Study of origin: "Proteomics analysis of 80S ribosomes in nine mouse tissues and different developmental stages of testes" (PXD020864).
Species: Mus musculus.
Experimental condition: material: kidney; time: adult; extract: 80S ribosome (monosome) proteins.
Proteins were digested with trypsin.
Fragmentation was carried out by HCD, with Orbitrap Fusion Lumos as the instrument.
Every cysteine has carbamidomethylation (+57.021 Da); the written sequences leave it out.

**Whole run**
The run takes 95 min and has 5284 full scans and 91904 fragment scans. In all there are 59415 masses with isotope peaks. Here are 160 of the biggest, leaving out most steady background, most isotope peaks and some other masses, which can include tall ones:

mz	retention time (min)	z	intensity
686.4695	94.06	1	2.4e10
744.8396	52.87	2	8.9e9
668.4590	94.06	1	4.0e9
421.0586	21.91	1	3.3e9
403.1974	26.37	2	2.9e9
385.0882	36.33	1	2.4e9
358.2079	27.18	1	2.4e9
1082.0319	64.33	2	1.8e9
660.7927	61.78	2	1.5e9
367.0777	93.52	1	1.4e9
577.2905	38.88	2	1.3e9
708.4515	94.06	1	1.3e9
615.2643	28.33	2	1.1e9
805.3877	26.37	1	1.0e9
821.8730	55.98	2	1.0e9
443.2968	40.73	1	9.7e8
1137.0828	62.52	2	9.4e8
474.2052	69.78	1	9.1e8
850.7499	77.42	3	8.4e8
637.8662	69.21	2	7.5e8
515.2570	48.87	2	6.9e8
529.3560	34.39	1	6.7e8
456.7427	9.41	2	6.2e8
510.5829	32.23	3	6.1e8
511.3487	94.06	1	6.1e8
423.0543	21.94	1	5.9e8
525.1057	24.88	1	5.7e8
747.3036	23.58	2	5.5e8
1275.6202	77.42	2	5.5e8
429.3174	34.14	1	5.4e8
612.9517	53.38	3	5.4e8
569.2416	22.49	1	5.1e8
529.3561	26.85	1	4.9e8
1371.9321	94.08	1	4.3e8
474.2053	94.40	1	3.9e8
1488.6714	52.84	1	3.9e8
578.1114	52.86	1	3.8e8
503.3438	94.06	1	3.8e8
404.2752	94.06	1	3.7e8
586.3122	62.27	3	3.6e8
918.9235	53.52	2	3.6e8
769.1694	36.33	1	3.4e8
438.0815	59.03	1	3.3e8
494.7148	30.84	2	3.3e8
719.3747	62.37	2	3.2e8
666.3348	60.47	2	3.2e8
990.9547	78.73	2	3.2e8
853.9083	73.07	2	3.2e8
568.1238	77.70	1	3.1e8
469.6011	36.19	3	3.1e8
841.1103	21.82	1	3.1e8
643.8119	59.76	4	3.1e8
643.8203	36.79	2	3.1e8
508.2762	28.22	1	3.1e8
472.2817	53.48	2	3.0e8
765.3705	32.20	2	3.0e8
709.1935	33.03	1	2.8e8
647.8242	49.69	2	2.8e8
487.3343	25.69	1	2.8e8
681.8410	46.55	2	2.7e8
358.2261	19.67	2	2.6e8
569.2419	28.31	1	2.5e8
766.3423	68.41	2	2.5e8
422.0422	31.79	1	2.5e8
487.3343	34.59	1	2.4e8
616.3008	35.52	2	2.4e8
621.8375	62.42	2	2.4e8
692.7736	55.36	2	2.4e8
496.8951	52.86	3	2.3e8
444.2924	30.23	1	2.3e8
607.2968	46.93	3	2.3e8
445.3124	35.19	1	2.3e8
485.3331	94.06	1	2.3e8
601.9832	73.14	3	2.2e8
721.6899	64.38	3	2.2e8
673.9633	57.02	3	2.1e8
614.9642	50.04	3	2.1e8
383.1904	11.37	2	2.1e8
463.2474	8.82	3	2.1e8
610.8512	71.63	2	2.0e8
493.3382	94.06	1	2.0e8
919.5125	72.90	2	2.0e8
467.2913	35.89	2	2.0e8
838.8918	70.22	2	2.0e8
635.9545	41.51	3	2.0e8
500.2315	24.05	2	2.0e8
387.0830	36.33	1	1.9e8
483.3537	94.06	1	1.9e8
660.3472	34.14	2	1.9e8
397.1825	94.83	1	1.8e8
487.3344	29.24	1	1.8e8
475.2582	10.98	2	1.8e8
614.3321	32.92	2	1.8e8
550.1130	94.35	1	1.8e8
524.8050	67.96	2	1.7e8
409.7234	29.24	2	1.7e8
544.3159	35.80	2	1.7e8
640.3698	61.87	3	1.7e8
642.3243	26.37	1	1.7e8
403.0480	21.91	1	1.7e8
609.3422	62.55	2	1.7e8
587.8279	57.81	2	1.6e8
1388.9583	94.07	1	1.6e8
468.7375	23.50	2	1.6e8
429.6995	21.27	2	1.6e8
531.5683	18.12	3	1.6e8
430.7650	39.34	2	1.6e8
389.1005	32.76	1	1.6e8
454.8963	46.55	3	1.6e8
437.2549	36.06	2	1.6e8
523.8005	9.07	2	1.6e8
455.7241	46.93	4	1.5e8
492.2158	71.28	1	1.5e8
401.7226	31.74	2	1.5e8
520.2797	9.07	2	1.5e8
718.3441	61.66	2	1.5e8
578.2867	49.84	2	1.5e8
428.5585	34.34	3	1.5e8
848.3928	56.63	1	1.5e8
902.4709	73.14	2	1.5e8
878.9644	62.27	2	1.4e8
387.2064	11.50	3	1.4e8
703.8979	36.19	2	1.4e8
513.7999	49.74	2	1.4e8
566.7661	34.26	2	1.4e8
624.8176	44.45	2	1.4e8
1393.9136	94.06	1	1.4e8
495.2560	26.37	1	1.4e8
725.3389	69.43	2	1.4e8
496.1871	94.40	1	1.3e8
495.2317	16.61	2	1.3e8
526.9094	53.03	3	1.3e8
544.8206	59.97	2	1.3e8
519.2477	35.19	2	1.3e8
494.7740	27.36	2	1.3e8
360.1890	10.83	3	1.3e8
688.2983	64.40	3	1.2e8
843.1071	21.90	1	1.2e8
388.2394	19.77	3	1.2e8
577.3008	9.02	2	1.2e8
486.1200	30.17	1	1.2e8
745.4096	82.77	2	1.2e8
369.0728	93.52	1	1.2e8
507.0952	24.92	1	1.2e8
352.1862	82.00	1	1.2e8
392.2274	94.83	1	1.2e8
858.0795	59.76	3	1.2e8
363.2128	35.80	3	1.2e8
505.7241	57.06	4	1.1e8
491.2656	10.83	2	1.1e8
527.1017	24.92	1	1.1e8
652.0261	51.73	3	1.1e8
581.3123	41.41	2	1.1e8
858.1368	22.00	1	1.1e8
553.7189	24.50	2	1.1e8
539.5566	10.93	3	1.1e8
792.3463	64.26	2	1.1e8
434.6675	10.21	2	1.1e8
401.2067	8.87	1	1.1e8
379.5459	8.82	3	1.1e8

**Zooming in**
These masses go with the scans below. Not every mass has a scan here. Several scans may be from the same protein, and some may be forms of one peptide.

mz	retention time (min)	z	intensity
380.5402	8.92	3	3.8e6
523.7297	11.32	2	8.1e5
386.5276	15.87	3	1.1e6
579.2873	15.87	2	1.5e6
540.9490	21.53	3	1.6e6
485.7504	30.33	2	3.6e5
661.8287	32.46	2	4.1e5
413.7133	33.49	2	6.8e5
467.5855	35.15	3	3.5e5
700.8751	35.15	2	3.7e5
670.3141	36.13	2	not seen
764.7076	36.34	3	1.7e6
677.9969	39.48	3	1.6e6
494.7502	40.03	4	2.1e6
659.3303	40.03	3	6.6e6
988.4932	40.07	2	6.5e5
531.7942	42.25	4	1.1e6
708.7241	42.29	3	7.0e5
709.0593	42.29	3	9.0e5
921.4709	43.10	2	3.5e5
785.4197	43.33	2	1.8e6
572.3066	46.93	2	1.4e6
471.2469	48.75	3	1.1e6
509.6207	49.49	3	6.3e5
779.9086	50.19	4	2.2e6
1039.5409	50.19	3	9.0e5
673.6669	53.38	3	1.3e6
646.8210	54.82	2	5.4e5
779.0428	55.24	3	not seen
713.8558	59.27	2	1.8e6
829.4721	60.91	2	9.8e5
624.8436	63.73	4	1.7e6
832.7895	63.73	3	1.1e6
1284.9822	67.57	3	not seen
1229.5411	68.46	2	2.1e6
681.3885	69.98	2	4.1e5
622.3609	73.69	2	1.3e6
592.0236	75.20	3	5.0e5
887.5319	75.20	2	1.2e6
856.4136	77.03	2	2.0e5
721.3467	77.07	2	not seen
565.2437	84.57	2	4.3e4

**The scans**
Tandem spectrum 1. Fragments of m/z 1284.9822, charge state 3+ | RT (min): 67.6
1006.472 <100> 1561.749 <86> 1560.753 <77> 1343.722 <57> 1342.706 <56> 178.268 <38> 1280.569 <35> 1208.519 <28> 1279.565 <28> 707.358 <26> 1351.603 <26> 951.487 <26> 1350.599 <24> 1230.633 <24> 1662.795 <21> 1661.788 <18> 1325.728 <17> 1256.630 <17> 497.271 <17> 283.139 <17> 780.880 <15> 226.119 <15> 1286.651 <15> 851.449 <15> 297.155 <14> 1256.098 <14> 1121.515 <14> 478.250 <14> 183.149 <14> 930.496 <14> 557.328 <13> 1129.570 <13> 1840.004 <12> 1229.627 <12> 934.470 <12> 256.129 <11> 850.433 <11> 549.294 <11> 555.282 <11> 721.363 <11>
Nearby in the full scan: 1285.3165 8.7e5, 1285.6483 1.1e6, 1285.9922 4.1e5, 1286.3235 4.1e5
Annotation: 226.119 int. PQ, 256.129 int. PSA, 283.139 int. QGP, 297.155 int. PQA, 478.250 y4, 497.271 int. PSALQ, 549.294 y5, 557.328 b5, 707.358 y7, 780.880 y16^2+, 1006.472 y10, 1121.515 y11, 1208.519 y12, 1229.627 b12, 1256.098 y26^2+, 1279.565 y13, 1280.569 y13 iso1, 1342.706 b13, 1350.599 y14, 1351.603 y14 iso1, 1560.753 y16, 1561.749 y16 iso1, 1661.788 y17, 1662.795 y17 iso1
Shortlist:
* TLDKVSLGDTAQIPSALQGPQATPLAASDPSDSAATTEK (confidence 90%)
Source protein: Partner of Y14 and mago (Pym1, Q8CHP5)

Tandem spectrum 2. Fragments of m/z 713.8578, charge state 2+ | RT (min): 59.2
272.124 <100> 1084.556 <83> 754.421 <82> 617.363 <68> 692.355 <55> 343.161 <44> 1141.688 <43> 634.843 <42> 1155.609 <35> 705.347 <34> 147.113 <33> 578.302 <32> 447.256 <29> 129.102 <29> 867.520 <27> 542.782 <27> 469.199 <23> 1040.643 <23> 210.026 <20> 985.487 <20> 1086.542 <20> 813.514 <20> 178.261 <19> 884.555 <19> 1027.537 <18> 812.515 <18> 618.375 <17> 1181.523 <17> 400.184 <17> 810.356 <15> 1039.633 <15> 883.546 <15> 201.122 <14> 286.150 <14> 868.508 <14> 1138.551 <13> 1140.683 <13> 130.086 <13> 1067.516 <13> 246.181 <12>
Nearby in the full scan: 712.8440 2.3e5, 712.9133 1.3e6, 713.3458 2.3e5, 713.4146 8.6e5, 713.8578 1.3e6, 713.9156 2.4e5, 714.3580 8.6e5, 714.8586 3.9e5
Annotation: 129.102 y1-H2O, 130.086 y1-NH3, 147.113 y1, 201.122 int. LS, 246.181 y2, 272.124 b2, 343.161 b3, 400.184 b4, 447.256 y4, 542.782 y10^2+, 578.302 y11^2+, 617.363 y6, 634.843 y12^2+, 705.347 precursor-NH3^2+, 754.421 y7, 810.356 b7, 1027.537 y9, 1084.556 y10
Shortlist:
* [+43.0058]-DLAGCIHGLSNVK (confidence 85%)
Source protein: Isocitrate dehydrogenase [NADP], mitochondrial (Idh2, P54071)

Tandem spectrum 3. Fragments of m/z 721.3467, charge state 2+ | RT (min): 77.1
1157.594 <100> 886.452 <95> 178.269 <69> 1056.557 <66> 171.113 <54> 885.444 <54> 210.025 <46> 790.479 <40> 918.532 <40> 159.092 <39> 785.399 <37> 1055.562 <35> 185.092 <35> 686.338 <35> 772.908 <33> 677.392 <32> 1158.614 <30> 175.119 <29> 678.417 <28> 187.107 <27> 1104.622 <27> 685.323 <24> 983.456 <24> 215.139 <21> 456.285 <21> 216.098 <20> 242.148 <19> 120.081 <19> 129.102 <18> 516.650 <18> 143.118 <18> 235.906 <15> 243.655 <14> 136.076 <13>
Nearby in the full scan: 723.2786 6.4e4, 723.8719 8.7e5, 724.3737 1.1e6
Annotation: -
Shortlist: no reliable match

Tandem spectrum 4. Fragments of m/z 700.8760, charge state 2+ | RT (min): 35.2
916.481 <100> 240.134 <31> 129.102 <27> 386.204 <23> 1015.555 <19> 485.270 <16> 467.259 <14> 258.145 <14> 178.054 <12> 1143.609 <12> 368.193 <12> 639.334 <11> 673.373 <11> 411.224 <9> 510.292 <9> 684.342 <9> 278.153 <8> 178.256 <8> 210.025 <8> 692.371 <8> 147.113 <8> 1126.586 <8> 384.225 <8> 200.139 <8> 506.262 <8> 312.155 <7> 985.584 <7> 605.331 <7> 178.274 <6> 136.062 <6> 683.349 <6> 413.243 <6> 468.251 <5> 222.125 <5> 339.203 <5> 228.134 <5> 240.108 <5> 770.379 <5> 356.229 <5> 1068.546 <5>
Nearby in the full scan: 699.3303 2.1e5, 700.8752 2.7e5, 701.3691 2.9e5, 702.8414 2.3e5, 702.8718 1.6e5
Annotation: 129.102 y1-H2O, 147.113 y1, 200.139 int. QV-CO, 228.134 int. QV, 240.134 b2-H2O, 258.145 b2, 278.153 y2, 312.155 int. PVD, 356.229 int. KQV, 368.193 b3-H2O, 386.204 b3, 411.224 int. VPVD, 413.243 int. VDVV, 467.259 b4-H2O, 468.251 b4-NH3, 485.270 b4, 506.262 y4, 510.292 int. PVDVV, 605.331 y5, 639.334 int. PVDVVE, 692.371 precursor-NH3^2+, 916.481 y8, 1015.555 y9, 1126.586 y10-NH3, 1143.609 y10
Shortlist:
* EKQVPVDVVEMK (confidence 99%)
Source protein: Eukaryotic translation initiation factor 3 subunit B (Eif3b, Q8JZQ9)

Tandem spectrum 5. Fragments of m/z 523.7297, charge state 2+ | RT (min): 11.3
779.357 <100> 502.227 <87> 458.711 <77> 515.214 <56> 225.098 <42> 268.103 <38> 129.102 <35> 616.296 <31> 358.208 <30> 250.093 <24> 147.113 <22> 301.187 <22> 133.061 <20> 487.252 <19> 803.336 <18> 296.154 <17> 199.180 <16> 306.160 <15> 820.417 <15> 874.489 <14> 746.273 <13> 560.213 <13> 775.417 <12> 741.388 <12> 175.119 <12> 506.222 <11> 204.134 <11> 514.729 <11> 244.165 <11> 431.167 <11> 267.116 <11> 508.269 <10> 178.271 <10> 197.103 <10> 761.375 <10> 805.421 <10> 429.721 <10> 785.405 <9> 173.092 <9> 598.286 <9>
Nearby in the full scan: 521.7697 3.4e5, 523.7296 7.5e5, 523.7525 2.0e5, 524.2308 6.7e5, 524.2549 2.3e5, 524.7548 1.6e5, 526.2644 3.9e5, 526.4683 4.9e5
Annotation: 129.102 y1-H2O, 147.113 y1, 204.134 y2, 250.093 b2-H2O, 268.103 b2, 301.187 y3, 358.208 y4, 431.167 b3, 458.711 y8^2+, 487.252 y5, 514.729 precursor-H2O^2+, 515.214 precursor-NH3^2+, 560.213 b4, 598.286 y6-H2O, 616.296 y6, 746.273 b6, 779.357 y7
Shortlist:
* [+43.0058]-SHYEEGPGK (confidence 90%)
Source protein: Cytochrome c oxidase subunit 7C, mitochondrial (Cox7c, P17665)

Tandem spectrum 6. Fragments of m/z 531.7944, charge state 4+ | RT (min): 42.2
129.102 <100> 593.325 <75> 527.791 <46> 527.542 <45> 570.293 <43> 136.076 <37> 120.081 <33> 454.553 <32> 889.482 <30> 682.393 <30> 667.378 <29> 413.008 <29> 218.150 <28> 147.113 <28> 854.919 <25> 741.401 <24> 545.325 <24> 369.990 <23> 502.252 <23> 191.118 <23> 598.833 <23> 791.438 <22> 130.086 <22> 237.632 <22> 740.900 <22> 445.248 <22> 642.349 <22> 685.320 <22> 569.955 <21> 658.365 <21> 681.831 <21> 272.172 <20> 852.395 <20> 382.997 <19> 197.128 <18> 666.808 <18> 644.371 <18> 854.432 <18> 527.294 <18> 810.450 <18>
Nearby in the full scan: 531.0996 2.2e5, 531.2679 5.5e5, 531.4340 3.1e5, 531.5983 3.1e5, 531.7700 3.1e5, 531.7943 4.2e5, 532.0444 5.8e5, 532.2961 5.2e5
Annotation: 120.081 Imm-F, 129.102 y1-H2O, 130.086 y1-NH3, 147.113 y1, 218.150 y2, 445.248 y12^3+, 527.294 b14^3+, 527.542 precursor-NH3^4+, 527.791 precursor-NH3^4+ iso1, 545.325 y5, 570.293 b15^3+, 593.325 y16^3+, 598.833 y11^2+, 642.349 y17^3+, 644.371 b6, 658.365 y12-H2O^2+, 667.378 y12^2+, 682.393 y6, 740.900 y13^2+, 741.401 y13^2+ iso1, 791.438 b7, 810.450 y7, 889.482 y16^2+
Shortlist:
* KAFPTVFHSSLVQHEVVAK (confidence 99%)
Source protein: N-fatty-acyl-amino acid synthase/hydrolase PM20D1 (Pm20d1, Q8C165)

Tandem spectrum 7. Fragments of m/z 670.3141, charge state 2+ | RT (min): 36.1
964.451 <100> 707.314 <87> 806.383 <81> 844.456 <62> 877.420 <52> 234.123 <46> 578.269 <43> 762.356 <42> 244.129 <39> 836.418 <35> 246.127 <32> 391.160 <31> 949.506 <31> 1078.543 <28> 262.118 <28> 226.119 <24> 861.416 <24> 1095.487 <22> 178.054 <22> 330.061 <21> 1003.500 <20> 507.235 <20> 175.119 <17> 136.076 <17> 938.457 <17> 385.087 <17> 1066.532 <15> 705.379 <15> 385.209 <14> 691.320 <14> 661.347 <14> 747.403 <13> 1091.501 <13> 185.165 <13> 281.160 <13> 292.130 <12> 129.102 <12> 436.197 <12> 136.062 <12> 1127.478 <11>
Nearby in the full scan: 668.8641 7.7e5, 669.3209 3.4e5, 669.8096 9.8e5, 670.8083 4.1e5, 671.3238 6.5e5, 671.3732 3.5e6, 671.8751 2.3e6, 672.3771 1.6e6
Annotation: 175.119 y1, 226.119 b3-H2O, 244.129 b3, 436.197 y3, 507.235 y4, 578.269 y5, 707.314 y6, 806.383 y7, 877.420 y8, 964.451 y9, 1095.487 y10
Shortlist:
* AATMSAVEAATCR picked at isotope +1 (confidence 90%)
Source protein: Pyrroline-5-carboxylate reductase 3 (Pycr3, Q9DCC4)

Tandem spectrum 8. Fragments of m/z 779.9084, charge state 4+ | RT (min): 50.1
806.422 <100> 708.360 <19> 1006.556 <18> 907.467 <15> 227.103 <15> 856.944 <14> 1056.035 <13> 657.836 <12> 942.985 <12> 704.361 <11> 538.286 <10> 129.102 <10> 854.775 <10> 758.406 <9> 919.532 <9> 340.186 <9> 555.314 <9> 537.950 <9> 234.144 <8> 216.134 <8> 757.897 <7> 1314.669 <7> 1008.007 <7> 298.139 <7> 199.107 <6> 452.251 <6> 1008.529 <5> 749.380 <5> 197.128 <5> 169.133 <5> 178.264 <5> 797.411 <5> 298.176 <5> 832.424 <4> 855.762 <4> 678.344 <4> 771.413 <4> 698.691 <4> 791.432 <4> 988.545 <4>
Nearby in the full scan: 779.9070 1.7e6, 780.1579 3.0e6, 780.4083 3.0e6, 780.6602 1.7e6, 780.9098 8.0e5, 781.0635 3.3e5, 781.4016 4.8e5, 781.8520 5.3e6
Annotation: 129.102 y1-H2O, 169.133 int. PV-CO, 197.128 int. PV, 199.107 b2-NH3, 216.134 b2, 227.103 int. PE, 234.144 y2, 298.139 int. PEA, 298.176 int. LSP, 340.186 int. PEL, 452.251 int. PPGLS, 537.950 y16^3+, 538.286 b5-NH3, 555.314 b5, 657.836 y13^2+, 704.361 y21^3+, 708.360 y14^2+, 749.380 y15-NH3^2+, 757.897 y15^2+, 797.411 y16-H2O^2+, 806.422 y16^2+, 854.775 y26^3+, 856.944 y17^2+, 907.467 y18^2+, 919.532 b9, 942.985 y19^2+, 988.545 b10-H2O, 1006.556 b10, 1056.035 y21^2+, 1314.669 y13
Shortlist:
* SKPELPPGLSPEATTPVTPSRPEGGETGLSK (confidence 90%)
Source protein: Partner of Y14 and mago (Pym1, Q8CHP5)

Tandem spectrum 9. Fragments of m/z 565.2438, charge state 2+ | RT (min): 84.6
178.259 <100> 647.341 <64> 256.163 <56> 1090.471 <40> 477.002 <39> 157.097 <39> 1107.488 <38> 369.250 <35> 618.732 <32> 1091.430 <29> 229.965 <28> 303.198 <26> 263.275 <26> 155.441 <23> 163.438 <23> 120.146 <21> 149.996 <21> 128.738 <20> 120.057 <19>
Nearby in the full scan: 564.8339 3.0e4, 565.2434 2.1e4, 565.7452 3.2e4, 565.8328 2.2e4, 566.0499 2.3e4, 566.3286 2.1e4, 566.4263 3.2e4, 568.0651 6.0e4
Annotation: -
Shortlist: no peptide assigned

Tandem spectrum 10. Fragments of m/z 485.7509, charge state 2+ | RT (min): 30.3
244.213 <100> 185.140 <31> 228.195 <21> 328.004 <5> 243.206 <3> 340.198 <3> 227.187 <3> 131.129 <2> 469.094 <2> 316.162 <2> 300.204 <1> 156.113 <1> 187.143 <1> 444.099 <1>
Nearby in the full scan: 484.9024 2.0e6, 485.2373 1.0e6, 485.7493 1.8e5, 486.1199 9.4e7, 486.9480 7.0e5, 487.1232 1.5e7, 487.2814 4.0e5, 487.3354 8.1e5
Annotation: -
Shortlist:
* DVLNDAAPR (confidence 60%)
Source protein: Glutamine--tRNA ligase (Qars1, Q8BML9), if the peptide is right

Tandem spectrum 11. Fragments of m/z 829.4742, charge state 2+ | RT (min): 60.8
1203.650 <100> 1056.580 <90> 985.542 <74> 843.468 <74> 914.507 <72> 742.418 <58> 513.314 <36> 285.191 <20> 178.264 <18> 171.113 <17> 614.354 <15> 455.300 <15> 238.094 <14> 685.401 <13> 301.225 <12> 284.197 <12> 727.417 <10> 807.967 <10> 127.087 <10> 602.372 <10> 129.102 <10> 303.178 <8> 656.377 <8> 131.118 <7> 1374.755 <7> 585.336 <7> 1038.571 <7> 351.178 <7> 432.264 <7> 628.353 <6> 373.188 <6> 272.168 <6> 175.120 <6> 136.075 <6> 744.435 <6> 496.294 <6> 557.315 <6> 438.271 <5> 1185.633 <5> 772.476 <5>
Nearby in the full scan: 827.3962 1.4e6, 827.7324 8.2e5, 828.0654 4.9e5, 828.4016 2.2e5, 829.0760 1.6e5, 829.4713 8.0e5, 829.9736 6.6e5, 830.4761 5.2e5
Annotation: 171.113 b2, 175.120 y1, 284.197 b3, 285.191 int. LK[+43.0058], 303.178 y3, 432.264 int. LK[+43.0058]F, 438.271 b4-NH3, 455.300 b4, 496.294 y5-NH3, 513.314 y5, 585.336 b5-NH3, 602.372 b5, 614.354 y6, 656.377 b6-NH3, 685.401 y7, 727.417 b7-NH3, 742.418 y8, 744.435 b7, 843.468 y9, 914.507 y10, 985.542 y11, 1038.571 y12-H2O, 1056.580 y12, 1185.633 y13-H2O, 1203.650 y13, 1374.755 y14
Shortlist:
* AVLK[+43.0058]FAAATGATPIAGR (confidence 90%)
Source protein: Small ribosomal subunit protein uS2 (Rpsa, P14206)

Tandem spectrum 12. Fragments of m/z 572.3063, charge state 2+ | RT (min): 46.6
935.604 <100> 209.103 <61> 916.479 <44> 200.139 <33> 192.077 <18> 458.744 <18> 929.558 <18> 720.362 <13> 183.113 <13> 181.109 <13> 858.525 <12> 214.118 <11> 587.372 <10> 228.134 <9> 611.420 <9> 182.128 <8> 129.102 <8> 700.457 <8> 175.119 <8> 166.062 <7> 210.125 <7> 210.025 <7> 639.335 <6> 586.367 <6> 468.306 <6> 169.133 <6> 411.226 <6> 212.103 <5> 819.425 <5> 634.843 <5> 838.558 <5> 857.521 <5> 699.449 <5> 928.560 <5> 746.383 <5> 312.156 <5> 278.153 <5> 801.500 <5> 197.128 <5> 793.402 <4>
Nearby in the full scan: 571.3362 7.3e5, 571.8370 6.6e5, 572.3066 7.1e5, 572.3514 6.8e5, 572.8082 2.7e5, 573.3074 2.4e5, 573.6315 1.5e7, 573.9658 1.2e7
Relative to scan 4, the neutral mass is about 257.14 Da lighter. Recurring here: that scan's y2 and y8. Moved by the same mass: that scan's b4 to 228.134 (b2 here).
Annotation: 129.102 y1-H2O, 200.139 a2, 210.125 b2-H2O, 228.134 b2, 278.153 y2, 312.156 int. PVD, 411.226 int. VPVD, 458.744 y8^2+, 639.335 int. PVDVVE, 720.362 y6, 819.425 y7, 916.479 y8
Shortlist:
* QVPVDVVEMK (confidence 90%)
Source protein: Eukaryotic translation initiation factor 3 subunit B (Eif3b, Q8JZQ9)
Another precursor seems to contribute: VNAGTLAVLQR (2+), giving 175.119 y1, 214.118 b2, 586.367 y5, 699.449 y6, 857.521 y8, 928.560 y9

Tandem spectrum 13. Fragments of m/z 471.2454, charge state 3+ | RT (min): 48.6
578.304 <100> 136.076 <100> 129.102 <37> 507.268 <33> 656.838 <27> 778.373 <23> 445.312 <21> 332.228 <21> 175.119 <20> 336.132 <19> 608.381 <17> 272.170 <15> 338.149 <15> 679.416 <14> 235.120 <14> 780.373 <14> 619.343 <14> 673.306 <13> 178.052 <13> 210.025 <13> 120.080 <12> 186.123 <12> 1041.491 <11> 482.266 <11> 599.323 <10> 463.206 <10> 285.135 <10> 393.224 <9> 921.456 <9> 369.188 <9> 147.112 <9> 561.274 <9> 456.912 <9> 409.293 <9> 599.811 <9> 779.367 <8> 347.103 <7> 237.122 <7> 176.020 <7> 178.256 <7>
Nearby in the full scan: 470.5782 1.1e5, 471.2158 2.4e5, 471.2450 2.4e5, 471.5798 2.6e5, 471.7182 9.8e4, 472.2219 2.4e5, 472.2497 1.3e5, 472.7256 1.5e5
Annotation: 129.102 y1-H2O, 136.076 Imm-Y, 147.112 y1, 285.135 b2-H2O, 332.228 y3, 445.312 y4, 608.381 y5, 619.343 y11^2+, 679.416 y6
Shortlist:
* [+43.0058]-MKETAEAYLGKK (confidence 85%)
Source protein: Endoplasmic reticulum chaperone BiP (Hspa5, P20029)

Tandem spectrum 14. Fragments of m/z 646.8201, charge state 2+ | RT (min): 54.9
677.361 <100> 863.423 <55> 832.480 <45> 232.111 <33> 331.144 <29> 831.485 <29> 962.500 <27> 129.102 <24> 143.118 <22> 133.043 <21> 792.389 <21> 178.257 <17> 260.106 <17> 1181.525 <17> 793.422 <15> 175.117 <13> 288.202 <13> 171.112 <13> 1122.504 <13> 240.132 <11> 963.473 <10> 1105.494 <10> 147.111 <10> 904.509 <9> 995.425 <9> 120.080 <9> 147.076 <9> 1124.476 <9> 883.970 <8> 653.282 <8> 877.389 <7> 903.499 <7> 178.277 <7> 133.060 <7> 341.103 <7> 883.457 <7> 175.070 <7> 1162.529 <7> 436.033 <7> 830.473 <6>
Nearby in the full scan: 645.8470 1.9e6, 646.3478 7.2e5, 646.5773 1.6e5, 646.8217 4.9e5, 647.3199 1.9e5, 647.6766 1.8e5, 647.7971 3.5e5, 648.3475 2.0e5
Annotation: 133.043 Imm-C(cam), 143.118 a2, 171.112 b2, 175.117 y1, 232.111 int. CV-CO, 260.106 int. CV, 288.202 y2, 331.144 b3, 677.361 y5, 792.389 y6, 863.423 y7, 962.500 y8, 1105.494 y9-NH3, 1122.504 y9
Shortlist:
* GICVADPYEIR (confidence 99%)
Source protein: Complement C3 (C3, P01027)

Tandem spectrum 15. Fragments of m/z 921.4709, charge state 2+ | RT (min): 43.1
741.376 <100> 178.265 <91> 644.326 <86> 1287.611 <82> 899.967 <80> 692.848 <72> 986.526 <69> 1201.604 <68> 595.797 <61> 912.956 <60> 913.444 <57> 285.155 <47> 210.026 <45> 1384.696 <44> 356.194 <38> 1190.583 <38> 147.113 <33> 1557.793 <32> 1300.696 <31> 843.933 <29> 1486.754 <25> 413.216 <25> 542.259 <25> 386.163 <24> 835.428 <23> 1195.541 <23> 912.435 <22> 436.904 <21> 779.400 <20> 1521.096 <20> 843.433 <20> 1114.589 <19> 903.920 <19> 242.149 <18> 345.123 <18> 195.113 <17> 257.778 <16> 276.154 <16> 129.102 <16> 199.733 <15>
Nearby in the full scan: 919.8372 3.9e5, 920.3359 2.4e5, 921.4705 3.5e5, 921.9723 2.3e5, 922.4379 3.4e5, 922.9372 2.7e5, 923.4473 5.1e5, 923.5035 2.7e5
Annotation: 129.102 a1, 147.113 y1, 276.154 y2, 285.155 b2, 356.194 b3, 413.216 b4, 542.259 b5, 779.400 y14^2+, 843.433 y15^2+, 843.933 y15^2+ iso1, 912.956 precursor-NH3^2+, 986.526 y8, 1114.589 y9, 1300.696 y11, 1486.754 y13, 1557.793 y14
Shortlist:
* [+43.0058]-IQAGEVSQPSREQLEK (confidence 90%)
Source protein: Partner of Y14 and mago (Pym1, Q8CHP5)

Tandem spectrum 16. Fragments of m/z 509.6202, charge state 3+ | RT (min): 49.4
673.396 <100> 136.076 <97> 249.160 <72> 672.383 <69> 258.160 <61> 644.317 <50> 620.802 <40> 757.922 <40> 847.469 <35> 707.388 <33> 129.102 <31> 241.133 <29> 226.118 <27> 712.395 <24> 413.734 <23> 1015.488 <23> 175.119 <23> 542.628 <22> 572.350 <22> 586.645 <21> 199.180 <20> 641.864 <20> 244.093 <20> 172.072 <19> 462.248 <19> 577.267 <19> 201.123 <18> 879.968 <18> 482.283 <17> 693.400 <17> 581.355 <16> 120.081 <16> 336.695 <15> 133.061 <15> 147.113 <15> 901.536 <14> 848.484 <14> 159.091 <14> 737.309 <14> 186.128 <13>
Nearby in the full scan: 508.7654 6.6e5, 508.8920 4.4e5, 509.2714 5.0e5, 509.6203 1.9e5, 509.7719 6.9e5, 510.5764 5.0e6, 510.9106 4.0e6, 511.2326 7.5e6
Annotation: 175.119 y1, 572.350 y5, 641.864 y11^2+, 644.317 b5, 673.396 y6, 707.388 y12^2+
Shortlist:
* IMERNPITNALVR (confidence 99%)
Source protein: N-fatty-acyl-amino acid synthase/hydrolase PM20D1 (Pm20d1, Q8C165)

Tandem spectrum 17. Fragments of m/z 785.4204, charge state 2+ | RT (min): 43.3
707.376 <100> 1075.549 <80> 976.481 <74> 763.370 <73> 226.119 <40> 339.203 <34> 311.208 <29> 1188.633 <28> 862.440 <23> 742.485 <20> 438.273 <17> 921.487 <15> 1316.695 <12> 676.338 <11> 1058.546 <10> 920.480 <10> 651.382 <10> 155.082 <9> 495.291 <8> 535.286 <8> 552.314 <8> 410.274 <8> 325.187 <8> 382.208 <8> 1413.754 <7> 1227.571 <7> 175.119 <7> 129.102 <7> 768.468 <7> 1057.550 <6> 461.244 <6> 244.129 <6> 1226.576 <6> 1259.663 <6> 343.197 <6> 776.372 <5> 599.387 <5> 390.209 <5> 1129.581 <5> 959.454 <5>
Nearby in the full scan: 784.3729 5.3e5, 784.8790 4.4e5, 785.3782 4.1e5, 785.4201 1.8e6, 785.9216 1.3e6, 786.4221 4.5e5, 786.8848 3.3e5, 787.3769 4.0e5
Annotation: 129.102 a2, 155.082 int. PG, 175.119 y1, 226.119 int. PGA, 325.187 int. VPGA, 339.203 int. PGAI, 382.208 b5, 390.209 y3, 438.273 int. PGAIV, 461.244 y4, 495.291 b6, 552.314 int. PGAIVN, 676.338 y6, 707.376 y14^2+, 763.370 y7, 862.440 y8, 959.454 y9-NH3, 976.481 y9, 1057.550 y10-H2O, 1075.549 y10, 1188.633 y11, 1259.663 y12, 1316.695 y13, 1413.754 y14
Shortlist:
* GVPGAIVNVSSQASQR (confidence 99%)
Source protein: L-xylulose reductase (Dcxr, Q91X52)

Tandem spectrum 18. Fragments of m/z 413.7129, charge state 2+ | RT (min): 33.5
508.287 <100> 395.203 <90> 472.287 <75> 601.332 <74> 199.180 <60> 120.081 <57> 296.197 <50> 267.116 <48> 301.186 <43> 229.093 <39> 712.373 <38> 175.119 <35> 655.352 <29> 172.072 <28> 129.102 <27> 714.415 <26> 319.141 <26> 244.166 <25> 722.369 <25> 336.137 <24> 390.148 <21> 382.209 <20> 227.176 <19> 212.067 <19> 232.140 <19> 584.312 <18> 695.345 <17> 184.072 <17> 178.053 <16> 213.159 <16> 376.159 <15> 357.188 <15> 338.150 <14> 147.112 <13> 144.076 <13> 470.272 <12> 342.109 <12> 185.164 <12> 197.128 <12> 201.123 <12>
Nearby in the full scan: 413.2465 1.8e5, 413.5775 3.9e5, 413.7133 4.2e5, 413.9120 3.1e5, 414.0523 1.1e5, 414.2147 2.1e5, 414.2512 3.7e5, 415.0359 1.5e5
Annotation: 120.081 Imm-F, 144.076 a2, 172.072 b2, 175.119 y1, 232.140 y2, 319.141 b3, 395.203 y3, 508.287 y4, 655.352 y5, 695.345 y6-NH3, 712.373 y6
Shortlist:
* NGFIYGR (confidence 99%)
Source protein: N-fatty-acyl-amino acid synthase/hydrolase PM20D1 (Pm20d1, Q8C165)
Another precursor seems to contribute: ARELNQLLGPK (3+), giving 147.112 y1, 244.166 y2, 301.186 y3, 357.188 b3, 470.272 b4, 584.312 b5

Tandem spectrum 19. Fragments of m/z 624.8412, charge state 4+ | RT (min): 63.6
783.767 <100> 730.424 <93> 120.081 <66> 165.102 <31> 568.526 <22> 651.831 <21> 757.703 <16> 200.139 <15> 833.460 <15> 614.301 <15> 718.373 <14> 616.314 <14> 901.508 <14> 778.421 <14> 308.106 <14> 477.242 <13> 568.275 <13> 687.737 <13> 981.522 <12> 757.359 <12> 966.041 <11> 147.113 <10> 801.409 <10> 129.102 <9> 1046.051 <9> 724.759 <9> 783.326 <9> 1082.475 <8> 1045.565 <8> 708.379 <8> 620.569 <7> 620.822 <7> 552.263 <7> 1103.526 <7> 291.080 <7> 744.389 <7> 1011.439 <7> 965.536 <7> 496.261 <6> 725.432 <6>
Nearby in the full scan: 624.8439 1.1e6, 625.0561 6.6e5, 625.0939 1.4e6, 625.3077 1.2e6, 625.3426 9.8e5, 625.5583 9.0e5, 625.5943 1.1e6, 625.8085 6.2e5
Annotation: 120.081 Imm-F, 129.102 y1-H2O, 147.113 y1, 308.106 b2, 620.822 b9-NH3^2+, 687.737 y17^3+, 718.373 y6, 730.424 y18^3+, 783.767 y19^3+, 833.460 b13^2+, 966.041 y16-NH3^2+, 1046.051 b17-H2O^2+
Shortlist:
* FCQLLWRPRPPTLLSQDQIK (confidence 90%)
Source protein: Eukaryotic translation initiation factor 3 subunit B (Eif3b, Q8JZQ9)
Another precursor seems to contribute: NIHDTSDLDAIAKDVFQHSQSR (4+), giving 477.242 y4, 614.301 y5, 783.326 b7, 1011.439 b9, 1082.475 b10, 1103.526 y9

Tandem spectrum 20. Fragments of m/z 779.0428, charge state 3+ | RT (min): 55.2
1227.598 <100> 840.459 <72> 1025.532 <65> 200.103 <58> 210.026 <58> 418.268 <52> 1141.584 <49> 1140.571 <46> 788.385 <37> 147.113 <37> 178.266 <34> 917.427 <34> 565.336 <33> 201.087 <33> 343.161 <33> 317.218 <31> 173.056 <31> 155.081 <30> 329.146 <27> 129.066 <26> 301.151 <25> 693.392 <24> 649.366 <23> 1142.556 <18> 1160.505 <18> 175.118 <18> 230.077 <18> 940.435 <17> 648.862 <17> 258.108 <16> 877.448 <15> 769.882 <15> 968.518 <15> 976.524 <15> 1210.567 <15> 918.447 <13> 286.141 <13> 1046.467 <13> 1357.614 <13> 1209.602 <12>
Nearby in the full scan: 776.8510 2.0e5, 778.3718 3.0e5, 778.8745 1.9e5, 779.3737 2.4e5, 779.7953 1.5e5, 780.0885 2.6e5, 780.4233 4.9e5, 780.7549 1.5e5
Annotation: 173.056 b1, 175.118 y1, 286.141 b2, 343.161 b3, 788.385 y7, 877.448 b8, 917.427 y8, 940.435 y17^2+, 976.524 b9, 1046.467 y9, 1160.505 y10
Shortlist:
* [+43.0058]-ELGLVNHAVAQNEEGNAAYHR (confidence 85%)
Source protein: Enoyl-CoA hydratase domain-containing protein 2, mitochondrial (Echdc2, Q3TLP5)

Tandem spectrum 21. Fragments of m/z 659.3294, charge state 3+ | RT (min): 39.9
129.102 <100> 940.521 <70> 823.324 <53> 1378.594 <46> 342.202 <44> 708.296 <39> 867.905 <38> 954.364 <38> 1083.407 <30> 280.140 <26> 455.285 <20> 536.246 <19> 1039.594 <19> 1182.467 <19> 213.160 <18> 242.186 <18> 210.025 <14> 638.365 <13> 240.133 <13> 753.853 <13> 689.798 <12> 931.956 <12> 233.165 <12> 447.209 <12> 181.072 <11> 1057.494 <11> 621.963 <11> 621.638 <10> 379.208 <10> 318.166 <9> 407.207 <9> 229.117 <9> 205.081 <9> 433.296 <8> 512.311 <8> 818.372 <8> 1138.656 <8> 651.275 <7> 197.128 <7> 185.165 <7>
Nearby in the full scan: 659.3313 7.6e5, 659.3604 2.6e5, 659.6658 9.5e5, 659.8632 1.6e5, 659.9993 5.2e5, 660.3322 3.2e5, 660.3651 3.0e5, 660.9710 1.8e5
Annotation: 197.128 int. PV, 229.117 int. VE, 242.186 b2, 407.207 y3, 536.246 y4, 621.638 y16^3+, 651.275 y5, 689.798 y12^2+, 708.296 y6, 753.853 y13^2+, 818.372 y14^2+, 823.324 y7, 867.905 y15^2+, 931.956 y16^2+, 954.364 y8, 1083.407 y9, 1182.467 y10, 1378.594 y12
Shortlist:
* IKVEKPVVEMDGDEMTR (confidence 99%)
Source protein: Isocitrate dehydrogenase [NADP], mitochondrial (Idh2, P54071)

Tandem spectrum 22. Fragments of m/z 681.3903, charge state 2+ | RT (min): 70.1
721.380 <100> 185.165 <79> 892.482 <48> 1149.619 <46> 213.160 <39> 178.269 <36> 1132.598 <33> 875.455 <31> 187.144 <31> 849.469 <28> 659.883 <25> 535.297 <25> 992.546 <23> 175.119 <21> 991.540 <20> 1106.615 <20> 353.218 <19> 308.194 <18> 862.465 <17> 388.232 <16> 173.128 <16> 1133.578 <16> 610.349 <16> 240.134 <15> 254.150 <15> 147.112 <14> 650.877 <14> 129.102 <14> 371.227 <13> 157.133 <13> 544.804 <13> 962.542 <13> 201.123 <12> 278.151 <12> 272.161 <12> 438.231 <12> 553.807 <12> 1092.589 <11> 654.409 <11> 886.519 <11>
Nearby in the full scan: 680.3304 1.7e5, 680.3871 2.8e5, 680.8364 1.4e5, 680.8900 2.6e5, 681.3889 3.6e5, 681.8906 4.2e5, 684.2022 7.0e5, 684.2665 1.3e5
Annotation: 173.128 int. TV-CO, 175.119 y1, 185.165 a2, 201.123 int. TV, 213.160 b2, 254.150 int. LGT-H2O, 272.161 int. LGT, 353.218 b4-H2O, 371.227 b4, 388.232 y3, 438.231 y6-NH3^2+, 535.297 y4, 544.804 b9^2+, 721.380 y5, 875.455 y6-NH3, 892.482 y6, 991.540 y7, 992.546 y7 iso1, 1092.589 y8, 1132.598 y9-NH3, 1149.619 y9
Shortlist:
* VLGTVK[+43.0058]WFNVR (confidence 90%)
Source protein: Y-box-binding protein 1 (Ybx1, P62960) (or a close relative)

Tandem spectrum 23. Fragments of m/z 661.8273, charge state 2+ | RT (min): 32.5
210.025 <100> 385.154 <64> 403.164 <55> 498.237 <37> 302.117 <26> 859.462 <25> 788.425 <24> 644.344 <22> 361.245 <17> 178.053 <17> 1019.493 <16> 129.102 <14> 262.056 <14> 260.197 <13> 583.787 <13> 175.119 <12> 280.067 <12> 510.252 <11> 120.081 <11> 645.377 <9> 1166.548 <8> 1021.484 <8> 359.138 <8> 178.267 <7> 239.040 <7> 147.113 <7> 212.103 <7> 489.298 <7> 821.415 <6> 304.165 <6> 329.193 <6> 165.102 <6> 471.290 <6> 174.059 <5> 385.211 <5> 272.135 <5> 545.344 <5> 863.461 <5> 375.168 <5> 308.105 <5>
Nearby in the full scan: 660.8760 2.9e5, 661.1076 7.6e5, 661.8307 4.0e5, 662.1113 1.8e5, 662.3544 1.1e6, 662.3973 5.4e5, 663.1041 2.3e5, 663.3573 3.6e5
Annotation: 120.081 Imm-F, 129.102 a2, 175.119 y1, 304.165 b3, 510.252 b10^2+, 545.344 y4, 583.787 y10^2+, 788.425 y7, 859.462 y8, 1019.493 b10
Shortlist:
* GVFCAGADLKER (confidence 99%)
Source protein: Enoyl-CoA hydratase domain-containing protein 2, mitochondrial (Echdc2, Q3TLP5)

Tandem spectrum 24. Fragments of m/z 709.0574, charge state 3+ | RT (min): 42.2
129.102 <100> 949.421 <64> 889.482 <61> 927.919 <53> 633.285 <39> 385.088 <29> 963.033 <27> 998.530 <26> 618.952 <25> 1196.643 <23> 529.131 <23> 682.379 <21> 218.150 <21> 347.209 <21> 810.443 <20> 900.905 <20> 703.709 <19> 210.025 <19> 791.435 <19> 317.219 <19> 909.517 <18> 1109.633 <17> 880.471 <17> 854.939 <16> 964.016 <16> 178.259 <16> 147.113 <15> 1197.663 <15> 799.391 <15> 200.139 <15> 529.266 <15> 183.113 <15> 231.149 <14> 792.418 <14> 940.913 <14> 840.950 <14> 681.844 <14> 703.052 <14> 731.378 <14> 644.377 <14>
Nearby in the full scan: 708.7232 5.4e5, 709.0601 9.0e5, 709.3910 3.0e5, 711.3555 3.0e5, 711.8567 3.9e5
Annotation: 129.102 y1-H2O, 147.113 y1, 183.113 b2-NH3, 200.139 b2, 218.150 y2, 317.219 y3, 347.209 b3, 644.377 b6, 682.379 y6, 703.052 precursor-NH3^3+, 791.435 b7, 810.443 y7, 840.950 y15^2+, 854.939 b15^2+, 880.471 y16-H2O^2+, 889.482 y16^2+, 909.517 y8, 963.033 y17^2+, 998.530 y18^2+, 1109.633 y10, 1196.643 y11, 1197.663 b11-H2O
Shortlist:
* KAFPTVFHSSLVQHEVVAK picked at isotope +1 (confidence 99%)
Source protein: N-fatty-acyl-amino acid synthase/hydrolase PM20D1 (Pm20d1, Q8C165)

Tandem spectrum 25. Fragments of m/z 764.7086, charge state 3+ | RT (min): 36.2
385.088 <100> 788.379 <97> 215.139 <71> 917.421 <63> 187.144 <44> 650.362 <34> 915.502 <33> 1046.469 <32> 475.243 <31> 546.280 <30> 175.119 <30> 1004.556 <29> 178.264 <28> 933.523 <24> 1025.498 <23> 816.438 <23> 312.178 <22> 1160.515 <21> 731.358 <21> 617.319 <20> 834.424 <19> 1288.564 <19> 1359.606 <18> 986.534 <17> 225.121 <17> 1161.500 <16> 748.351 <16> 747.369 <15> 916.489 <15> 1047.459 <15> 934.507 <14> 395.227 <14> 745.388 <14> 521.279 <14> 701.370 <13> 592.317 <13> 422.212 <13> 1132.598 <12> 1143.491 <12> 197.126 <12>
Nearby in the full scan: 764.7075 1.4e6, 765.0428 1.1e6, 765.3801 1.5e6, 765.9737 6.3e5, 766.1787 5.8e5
Compared with scan 20, this peptide measures about 43.00 Da lighter. The peaks in common include that scan's y1, y7, y8, y9 and y10. Shifted by that mass: that scan's b9 to 933.523.
Annotation: 175.119 y1, 215.139 a2, 225.121 b2-H2O, 312.178 y2, 395.227 b4-H2O, 422.212 int. VNHA, 475.243 y3, 546.280 y4, 617.319 y5, 731.358 y6, 788.379 y7, 816.438 b8-H2O, 915.502 b9-H2O, 916.489 b9-NH3, 917.421 y8, 933.523 b9, 986.534 b10-H2O, 1004.556 b10, 1025.498 y19^2+, 1046.469 y9, 1132.598 b11, 1143.491 y10-NH3, 1160.515 y10, 1288.564 y11, 1359.606 y12
Shortlist:
* ELGLVNHAVAQNEEGNAAYHR (confidence 99%)
Source protein: Enoyl-CoA hydratase domain-containing protein 2, mitochondrial (Echdc2, Q3TLP5)

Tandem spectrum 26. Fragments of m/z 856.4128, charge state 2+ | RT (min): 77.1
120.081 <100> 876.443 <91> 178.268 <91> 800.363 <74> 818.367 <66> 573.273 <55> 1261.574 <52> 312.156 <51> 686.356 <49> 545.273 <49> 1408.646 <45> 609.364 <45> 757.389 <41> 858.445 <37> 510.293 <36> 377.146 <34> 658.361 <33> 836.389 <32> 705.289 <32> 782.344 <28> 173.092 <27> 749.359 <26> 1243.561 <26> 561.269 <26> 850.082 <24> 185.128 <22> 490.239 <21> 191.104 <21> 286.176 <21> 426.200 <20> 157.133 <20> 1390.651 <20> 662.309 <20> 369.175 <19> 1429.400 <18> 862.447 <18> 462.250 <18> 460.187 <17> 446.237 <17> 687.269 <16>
Annotation: 120.081 Imm-F, 157.133 int. LA-CO, 173.092 y2-H2O, 185.128 int. LA, 191.104 y2, 286.176 y3-H2O, 312.156 int. PVD, 369.175 int. PVDG, 377.146 b4, 426.200 int. PVDGG, 460.187 b5-H2O, 662.309 y7-H2O, 705.289 b8-H2O, 818.367 b9-H2O, 836.389 b9, 858.445 y9-H2O, 876.443 y9, 1243.561 b14-H2O, 1261.574 b14, 1390.651 b15-H2O, 1408.646 b15
Shortlist:
* SGMTTGSTLPVDGGFLAT (confidence 90%)
Source protein: L-xylulose reductase (Dcxr, Q91X52)

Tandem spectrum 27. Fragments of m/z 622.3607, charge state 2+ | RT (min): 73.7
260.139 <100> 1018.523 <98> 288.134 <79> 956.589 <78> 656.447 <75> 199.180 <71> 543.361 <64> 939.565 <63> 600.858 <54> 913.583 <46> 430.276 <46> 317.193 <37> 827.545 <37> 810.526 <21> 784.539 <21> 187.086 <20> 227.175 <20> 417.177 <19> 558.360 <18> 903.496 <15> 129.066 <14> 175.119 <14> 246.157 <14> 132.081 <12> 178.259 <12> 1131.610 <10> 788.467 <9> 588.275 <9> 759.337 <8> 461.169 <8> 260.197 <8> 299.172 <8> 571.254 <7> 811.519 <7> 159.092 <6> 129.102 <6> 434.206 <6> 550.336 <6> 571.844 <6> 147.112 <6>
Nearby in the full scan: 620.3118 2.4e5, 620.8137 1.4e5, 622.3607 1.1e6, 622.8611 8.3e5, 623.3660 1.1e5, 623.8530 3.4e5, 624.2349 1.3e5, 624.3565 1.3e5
Annotation: 159.092 Imm-W, 175.119 y1, 199.180 int. LL-CO, 227.175 int. LL, 246.157 y2, 260.139 a2, 288.134 b2, 317.193 y3, 417.177 b3, 430.276 y4, 543.361 y5, 571.254 b4-NH3, 571.844 y9^2+, 588.275 b4, 656.447 y6, 810.526 y7-NH3, 827.545 y7, 939.565 y8-NH3, 956.589 y8
Shortlist:
* TWEK[+43.0058]LLLAAR (confidence 90%)
Source protein: Small ribosomal subunit protein uS2 (Rpsa, P14206)

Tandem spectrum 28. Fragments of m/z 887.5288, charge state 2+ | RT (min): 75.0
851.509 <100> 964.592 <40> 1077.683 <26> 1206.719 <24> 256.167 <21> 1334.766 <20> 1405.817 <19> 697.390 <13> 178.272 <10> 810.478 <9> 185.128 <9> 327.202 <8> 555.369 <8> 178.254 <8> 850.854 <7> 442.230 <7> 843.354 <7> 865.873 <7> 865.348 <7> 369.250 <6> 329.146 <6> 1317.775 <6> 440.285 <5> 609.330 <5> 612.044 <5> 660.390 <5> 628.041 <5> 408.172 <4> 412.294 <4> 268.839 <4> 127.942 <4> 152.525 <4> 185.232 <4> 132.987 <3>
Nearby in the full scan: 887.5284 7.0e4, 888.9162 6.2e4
Annotation: 185.128 b2, 256.167 b3, 329.146 int. AQE, 369.250 b4, 412.294 a5, 440.285 b5, 442.230 int. LAQE, 555.369 y5, 697.390 b7, 810.478 b8, 851.509 y8, 964.592 y9, 1077.683 y10, 1206.719 y11, 1317.775 y12-NH3, 1334.766 y12, 1405.817 y13
Shortlist:
* ALALAQEILPQAPIAVR (confidence 99%)
Source protein: Enoyl-CoA hydratase domain-containing protein 2, mitochondrial (Echdc2, Q3TLP5)

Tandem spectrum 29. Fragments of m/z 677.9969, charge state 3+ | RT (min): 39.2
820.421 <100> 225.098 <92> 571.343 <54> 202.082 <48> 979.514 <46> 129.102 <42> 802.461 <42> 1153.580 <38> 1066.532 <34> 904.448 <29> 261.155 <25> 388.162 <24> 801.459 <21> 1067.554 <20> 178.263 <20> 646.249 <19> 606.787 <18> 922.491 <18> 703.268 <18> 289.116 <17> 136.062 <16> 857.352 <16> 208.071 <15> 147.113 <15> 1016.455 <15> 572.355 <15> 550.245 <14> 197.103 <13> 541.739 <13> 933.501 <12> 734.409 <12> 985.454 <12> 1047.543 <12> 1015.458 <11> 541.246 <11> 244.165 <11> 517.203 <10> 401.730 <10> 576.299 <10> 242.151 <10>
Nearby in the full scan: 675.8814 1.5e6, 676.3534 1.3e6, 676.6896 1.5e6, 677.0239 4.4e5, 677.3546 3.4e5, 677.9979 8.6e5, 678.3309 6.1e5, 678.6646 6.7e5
Annotation: 129.102 y1-H2O, 147.113 y1, 197.103 a2, 225.098 b2, 261.155 y2, 388.162 b3, 517.203 b4, 550.245 b10^2+, 576.299 y5, 606.787 b11^2+, 646.249 b5, 703.268 b6, 820.421 y7, 904.448 y16^2+, 933.501 y8, 1047.543 y9
Shortlist:
* SHYEEGPGKNLPFSVENK (confidence 99%)
Source protein: Cytochrome c oxidase subunit 7C, mitochondrial (Cox7c, P17665)

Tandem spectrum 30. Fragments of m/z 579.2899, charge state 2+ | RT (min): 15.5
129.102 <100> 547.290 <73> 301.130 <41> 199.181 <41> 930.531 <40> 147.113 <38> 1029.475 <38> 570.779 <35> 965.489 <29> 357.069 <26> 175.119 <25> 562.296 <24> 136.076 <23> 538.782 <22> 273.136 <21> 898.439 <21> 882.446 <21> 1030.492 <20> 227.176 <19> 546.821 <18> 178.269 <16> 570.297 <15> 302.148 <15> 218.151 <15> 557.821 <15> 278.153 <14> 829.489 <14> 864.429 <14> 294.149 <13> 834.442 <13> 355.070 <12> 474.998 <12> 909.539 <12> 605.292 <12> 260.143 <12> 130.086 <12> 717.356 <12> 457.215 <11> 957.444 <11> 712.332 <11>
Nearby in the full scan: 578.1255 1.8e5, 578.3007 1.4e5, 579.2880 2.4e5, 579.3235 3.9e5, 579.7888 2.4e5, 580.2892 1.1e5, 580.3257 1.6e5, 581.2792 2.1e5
Annotation: 129.102 y1-H2O, 130.086 y1-NH3, 136.076 Imm-Y, 147.113 y1, 260.143 b2, 294.149 y2, 457.215 y3, 547.290 precursor-CH4SO^2+, 570.297 y4, 570.779 precursor-NH3^2+, 834.442 y7-CH4SO, 864.429 b7, 898.439 y7, 1029.475 y8
Shortlist:
* KMAQELYM[+15.9949]K (confidence 99%)
Source protein: Eukaryotic translation initiation factor 3 subunit B (Eif3b, Q8JZQ9)

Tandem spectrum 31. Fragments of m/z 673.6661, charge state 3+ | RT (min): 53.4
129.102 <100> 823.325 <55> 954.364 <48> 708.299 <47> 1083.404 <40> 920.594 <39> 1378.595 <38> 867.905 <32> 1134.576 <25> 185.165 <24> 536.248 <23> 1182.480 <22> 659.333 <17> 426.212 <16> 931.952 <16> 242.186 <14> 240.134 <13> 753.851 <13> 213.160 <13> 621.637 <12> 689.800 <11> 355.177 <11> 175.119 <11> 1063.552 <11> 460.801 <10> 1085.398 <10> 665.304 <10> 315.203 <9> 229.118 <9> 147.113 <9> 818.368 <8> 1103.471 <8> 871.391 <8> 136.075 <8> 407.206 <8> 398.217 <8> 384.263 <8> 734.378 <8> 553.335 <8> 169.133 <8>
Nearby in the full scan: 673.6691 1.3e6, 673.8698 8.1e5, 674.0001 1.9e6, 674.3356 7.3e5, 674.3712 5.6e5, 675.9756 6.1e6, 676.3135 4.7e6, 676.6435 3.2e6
Relative to scan 21, the neutral mass is about 43.01 Da heavier. Recurring here: scan 21's y10, y12, y12^2+, y13^2+, y14^2+, y15^2+, y16^2+ and y16^3+.
Annotation: 129.102 a1, 175.119 y1, 229.118 int. VE, 384.263 b3, 407.206 y3, 536.248 y4, 621.637 y16^3+, 689.800 y12^2+, 708.299 y6, 753.851 y13^2+, 818.368 y14^2+, 823.325 y7, 867.905 y15^2+, 931.952 y16^2+, 954.364 y8, 1083.404 y9, 1182.480 y10, 1378.595 y12
Shortlist:
* [+43.0058]-IKVEKPVVEMDGDEMTR (confidence 85%)
Source protein: Isocitrate dehydrogenase [NADP], mitochondrial (Idh2, P54071)

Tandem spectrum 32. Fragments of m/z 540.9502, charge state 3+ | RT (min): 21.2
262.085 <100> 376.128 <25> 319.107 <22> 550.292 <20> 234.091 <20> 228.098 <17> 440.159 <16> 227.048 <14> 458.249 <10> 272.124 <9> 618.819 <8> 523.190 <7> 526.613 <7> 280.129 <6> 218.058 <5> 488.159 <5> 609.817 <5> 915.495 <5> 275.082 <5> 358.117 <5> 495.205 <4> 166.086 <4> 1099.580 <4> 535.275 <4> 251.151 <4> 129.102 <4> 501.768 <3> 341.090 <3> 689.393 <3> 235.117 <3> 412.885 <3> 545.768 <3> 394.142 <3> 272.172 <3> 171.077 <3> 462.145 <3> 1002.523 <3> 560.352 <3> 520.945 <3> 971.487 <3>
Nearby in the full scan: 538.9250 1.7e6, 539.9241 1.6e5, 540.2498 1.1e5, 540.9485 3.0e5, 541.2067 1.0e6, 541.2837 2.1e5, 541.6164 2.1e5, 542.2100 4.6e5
Annotation: 129.102 y1-H2O, 272.124 b2, 412.885 y10^3+, 458.249 y7^2+, 501.768 y8^2+, 535.275 precursor-NH3^3+, 550.292 y9^2+, 560.352 y4, 609.817 y10-H2O^2+, 618.819 y10^2+, 689.393 y5, 915.495 y7, 1002.523 y8, 1099.580 y9
Shortlist:
* [+43.0058]-DLLHPSPEEEKRK (confidence 85%)
Source protein: Small ribosomal subunit protein eS27 (Rps27, Q6ZWU9)

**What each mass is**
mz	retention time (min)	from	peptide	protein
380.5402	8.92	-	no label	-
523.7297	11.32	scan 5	[+43.0058]-SHYEEGPGK	Cox7c
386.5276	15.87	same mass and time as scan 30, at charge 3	KMAQELYM[+15.9949]K	Eif3b
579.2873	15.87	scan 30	KMAQELYM[+15.9949]K	Eif3b
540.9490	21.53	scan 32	[+43.0058]-DLLHPSPEEEKRK	Rps27
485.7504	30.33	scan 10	DVLNDAAPR (uncertain)	Qars1, if the peptide is right
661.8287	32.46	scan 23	GVFCAGADLKER	Echdc2
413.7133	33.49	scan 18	NGFIYGR	Pm20d1
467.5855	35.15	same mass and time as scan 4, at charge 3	EKQVPVDVVEMK	Eif3b
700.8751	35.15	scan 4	EKQVPVDVVEMK	Eif3b
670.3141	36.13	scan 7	AATMSAVEAATCR picked at isotope +1	Pycr3
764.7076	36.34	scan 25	ELGLVNHAVAQNEEGNAAYHR	Echdc2
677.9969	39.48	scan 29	SHYEEGPGKNLPFSVENK	Cox7c
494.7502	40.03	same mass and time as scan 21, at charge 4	IKVEKPVVEMDGDEMTR	Idh2
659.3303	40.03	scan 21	IKVEKPVVEMDGDEMTR	Idh2
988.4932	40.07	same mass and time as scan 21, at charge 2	IKVEKPVVEMDGDEMTR	Idh2
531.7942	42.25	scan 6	KAFPTVFHSSLVQHEVVAK	Pm20d1
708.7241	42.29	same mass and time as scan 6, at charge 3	KAFPTVFHSSLVQHEVVAK	Pm20d1
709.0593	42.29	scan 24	KAFPTVFHSSLVQHEVVAK picked at isotope +1	Pm20d1
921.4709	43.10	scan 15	[+43.0058]-IQAGEVSQPSREQLEK	Pym1
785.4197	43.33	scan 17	GVPGAIVNVSSQASQR	Dcxr
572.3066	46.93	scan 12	QVPVDVVEMK	Eif3b
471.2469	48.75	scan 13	[+43.0058]-MKETAEAYLGKK	Hspa5
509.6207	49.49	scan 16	IMERNPITNALVR	Pm20d1
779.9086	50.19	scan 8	SKPELPPGLSPEATTPVTPSRPEGGETGLSK	Pym1
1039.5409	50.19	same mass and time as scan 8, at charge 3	SKPELPPGLSPEATTPVTPSRPEGGETGLSK	Pym1
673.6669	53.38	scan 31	[+43.0058]-IKVEKPVVEMDGDEMTR	Idh2
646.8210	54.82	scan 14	GICVADPYEIR	C3
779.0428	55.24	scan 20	[+43.0058]-ELGLVNHAVAQNEEGNAAYHR	Echdc2
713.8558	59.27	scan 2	[+43.0058]-DLAGCIHGLSNVK	Idh2
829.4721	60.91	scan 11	AVLK[+43.0058]FAAATGATPIAGR	Rpsa
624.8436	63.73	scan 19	FCQLLWRPRPPTLLSQDQIK	Eif3b
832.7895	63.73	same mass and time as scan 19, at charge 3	FCQLLWRPRPPTLLSQDQIK	Eif3b
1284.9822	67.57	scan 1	TLDKVSLGDTAQIPSALQGPQATPLAASDPSDSAATTEK	Pym1
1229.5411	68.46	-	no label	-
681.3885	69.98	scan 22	VLGTVK[+43.0058]WFNVR	Ybx1 (or a close relative)
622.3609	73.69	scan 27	TWEK[+43.0058]LLLAAR	Rpsa
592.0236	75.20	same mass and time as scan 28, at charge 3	ALALAQEILPQAPIAVR	Echdc2
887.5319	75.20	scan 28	ALALAQEILPQAPIAVR	Echdc2
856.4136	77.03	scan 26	SGMTTGSTLPVDGGFLAT	Dcxr
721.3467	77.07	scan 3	no label	-
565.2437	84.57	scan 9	no label	-

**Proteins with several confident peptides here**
- Scans 1, 8 and 15: 3 peptides of Partner of Y14 and mago (Pym1, Q8CHP5). These scans cover residues 55-85, 111-149 and 170-185 of its 203 residues.
- Scans 2, 21 and 31: 2 peptides of Isocitrate dehydrogenase [NADP], mitochondrial (Idh2, P54071). These scans cover residues 44-60 and 414-426 of its 452 residues.
- Scans 4, 12, 19 and 30: 4 peptides of Eukaryotic translation initiation factor 3 subunit B (Eif3b, Q8JZQ9). These scans cover residues 540-551, 688-707 and 751-759 of its 803 residues.
- Scans 5 and 29: 2 peptides of Cytochrome c oxidase subunit 7C, mitochondrial (Cox7c, P17665). These scans cover residues 17-34 of its 63 residues.
- Scans 6, 16, 18 and 24: 3 peptides of N-fatty-acyl-amino acid synthase/hydrolase PM20D1 (Pm20d1, Q8C165). These scans cover residues 85-103, 147-153 and 324-336 of its 503 residues.
- Scans 11 and 27: 2 peptides of Small ribosomal subunit protein uS2 (Rpsa, P14206). These scans cover residues 54-63 and 86-102 of its 295 residues.
- Scans 17 and 26: 2 peptides of L-xylulose reductase (Dcxr, Q91X52). These scans cover residues 126-141 and 227-244 of its 244 residues.
- Scans 20, 23, 25 and 28: 3 peptides of Enoyl-CoA hydratase domain-containing protein 2, mitochondrial (Echdc2, Q3TLP5). These scans cover residues 92-103 and 207-244 of its 296 residues.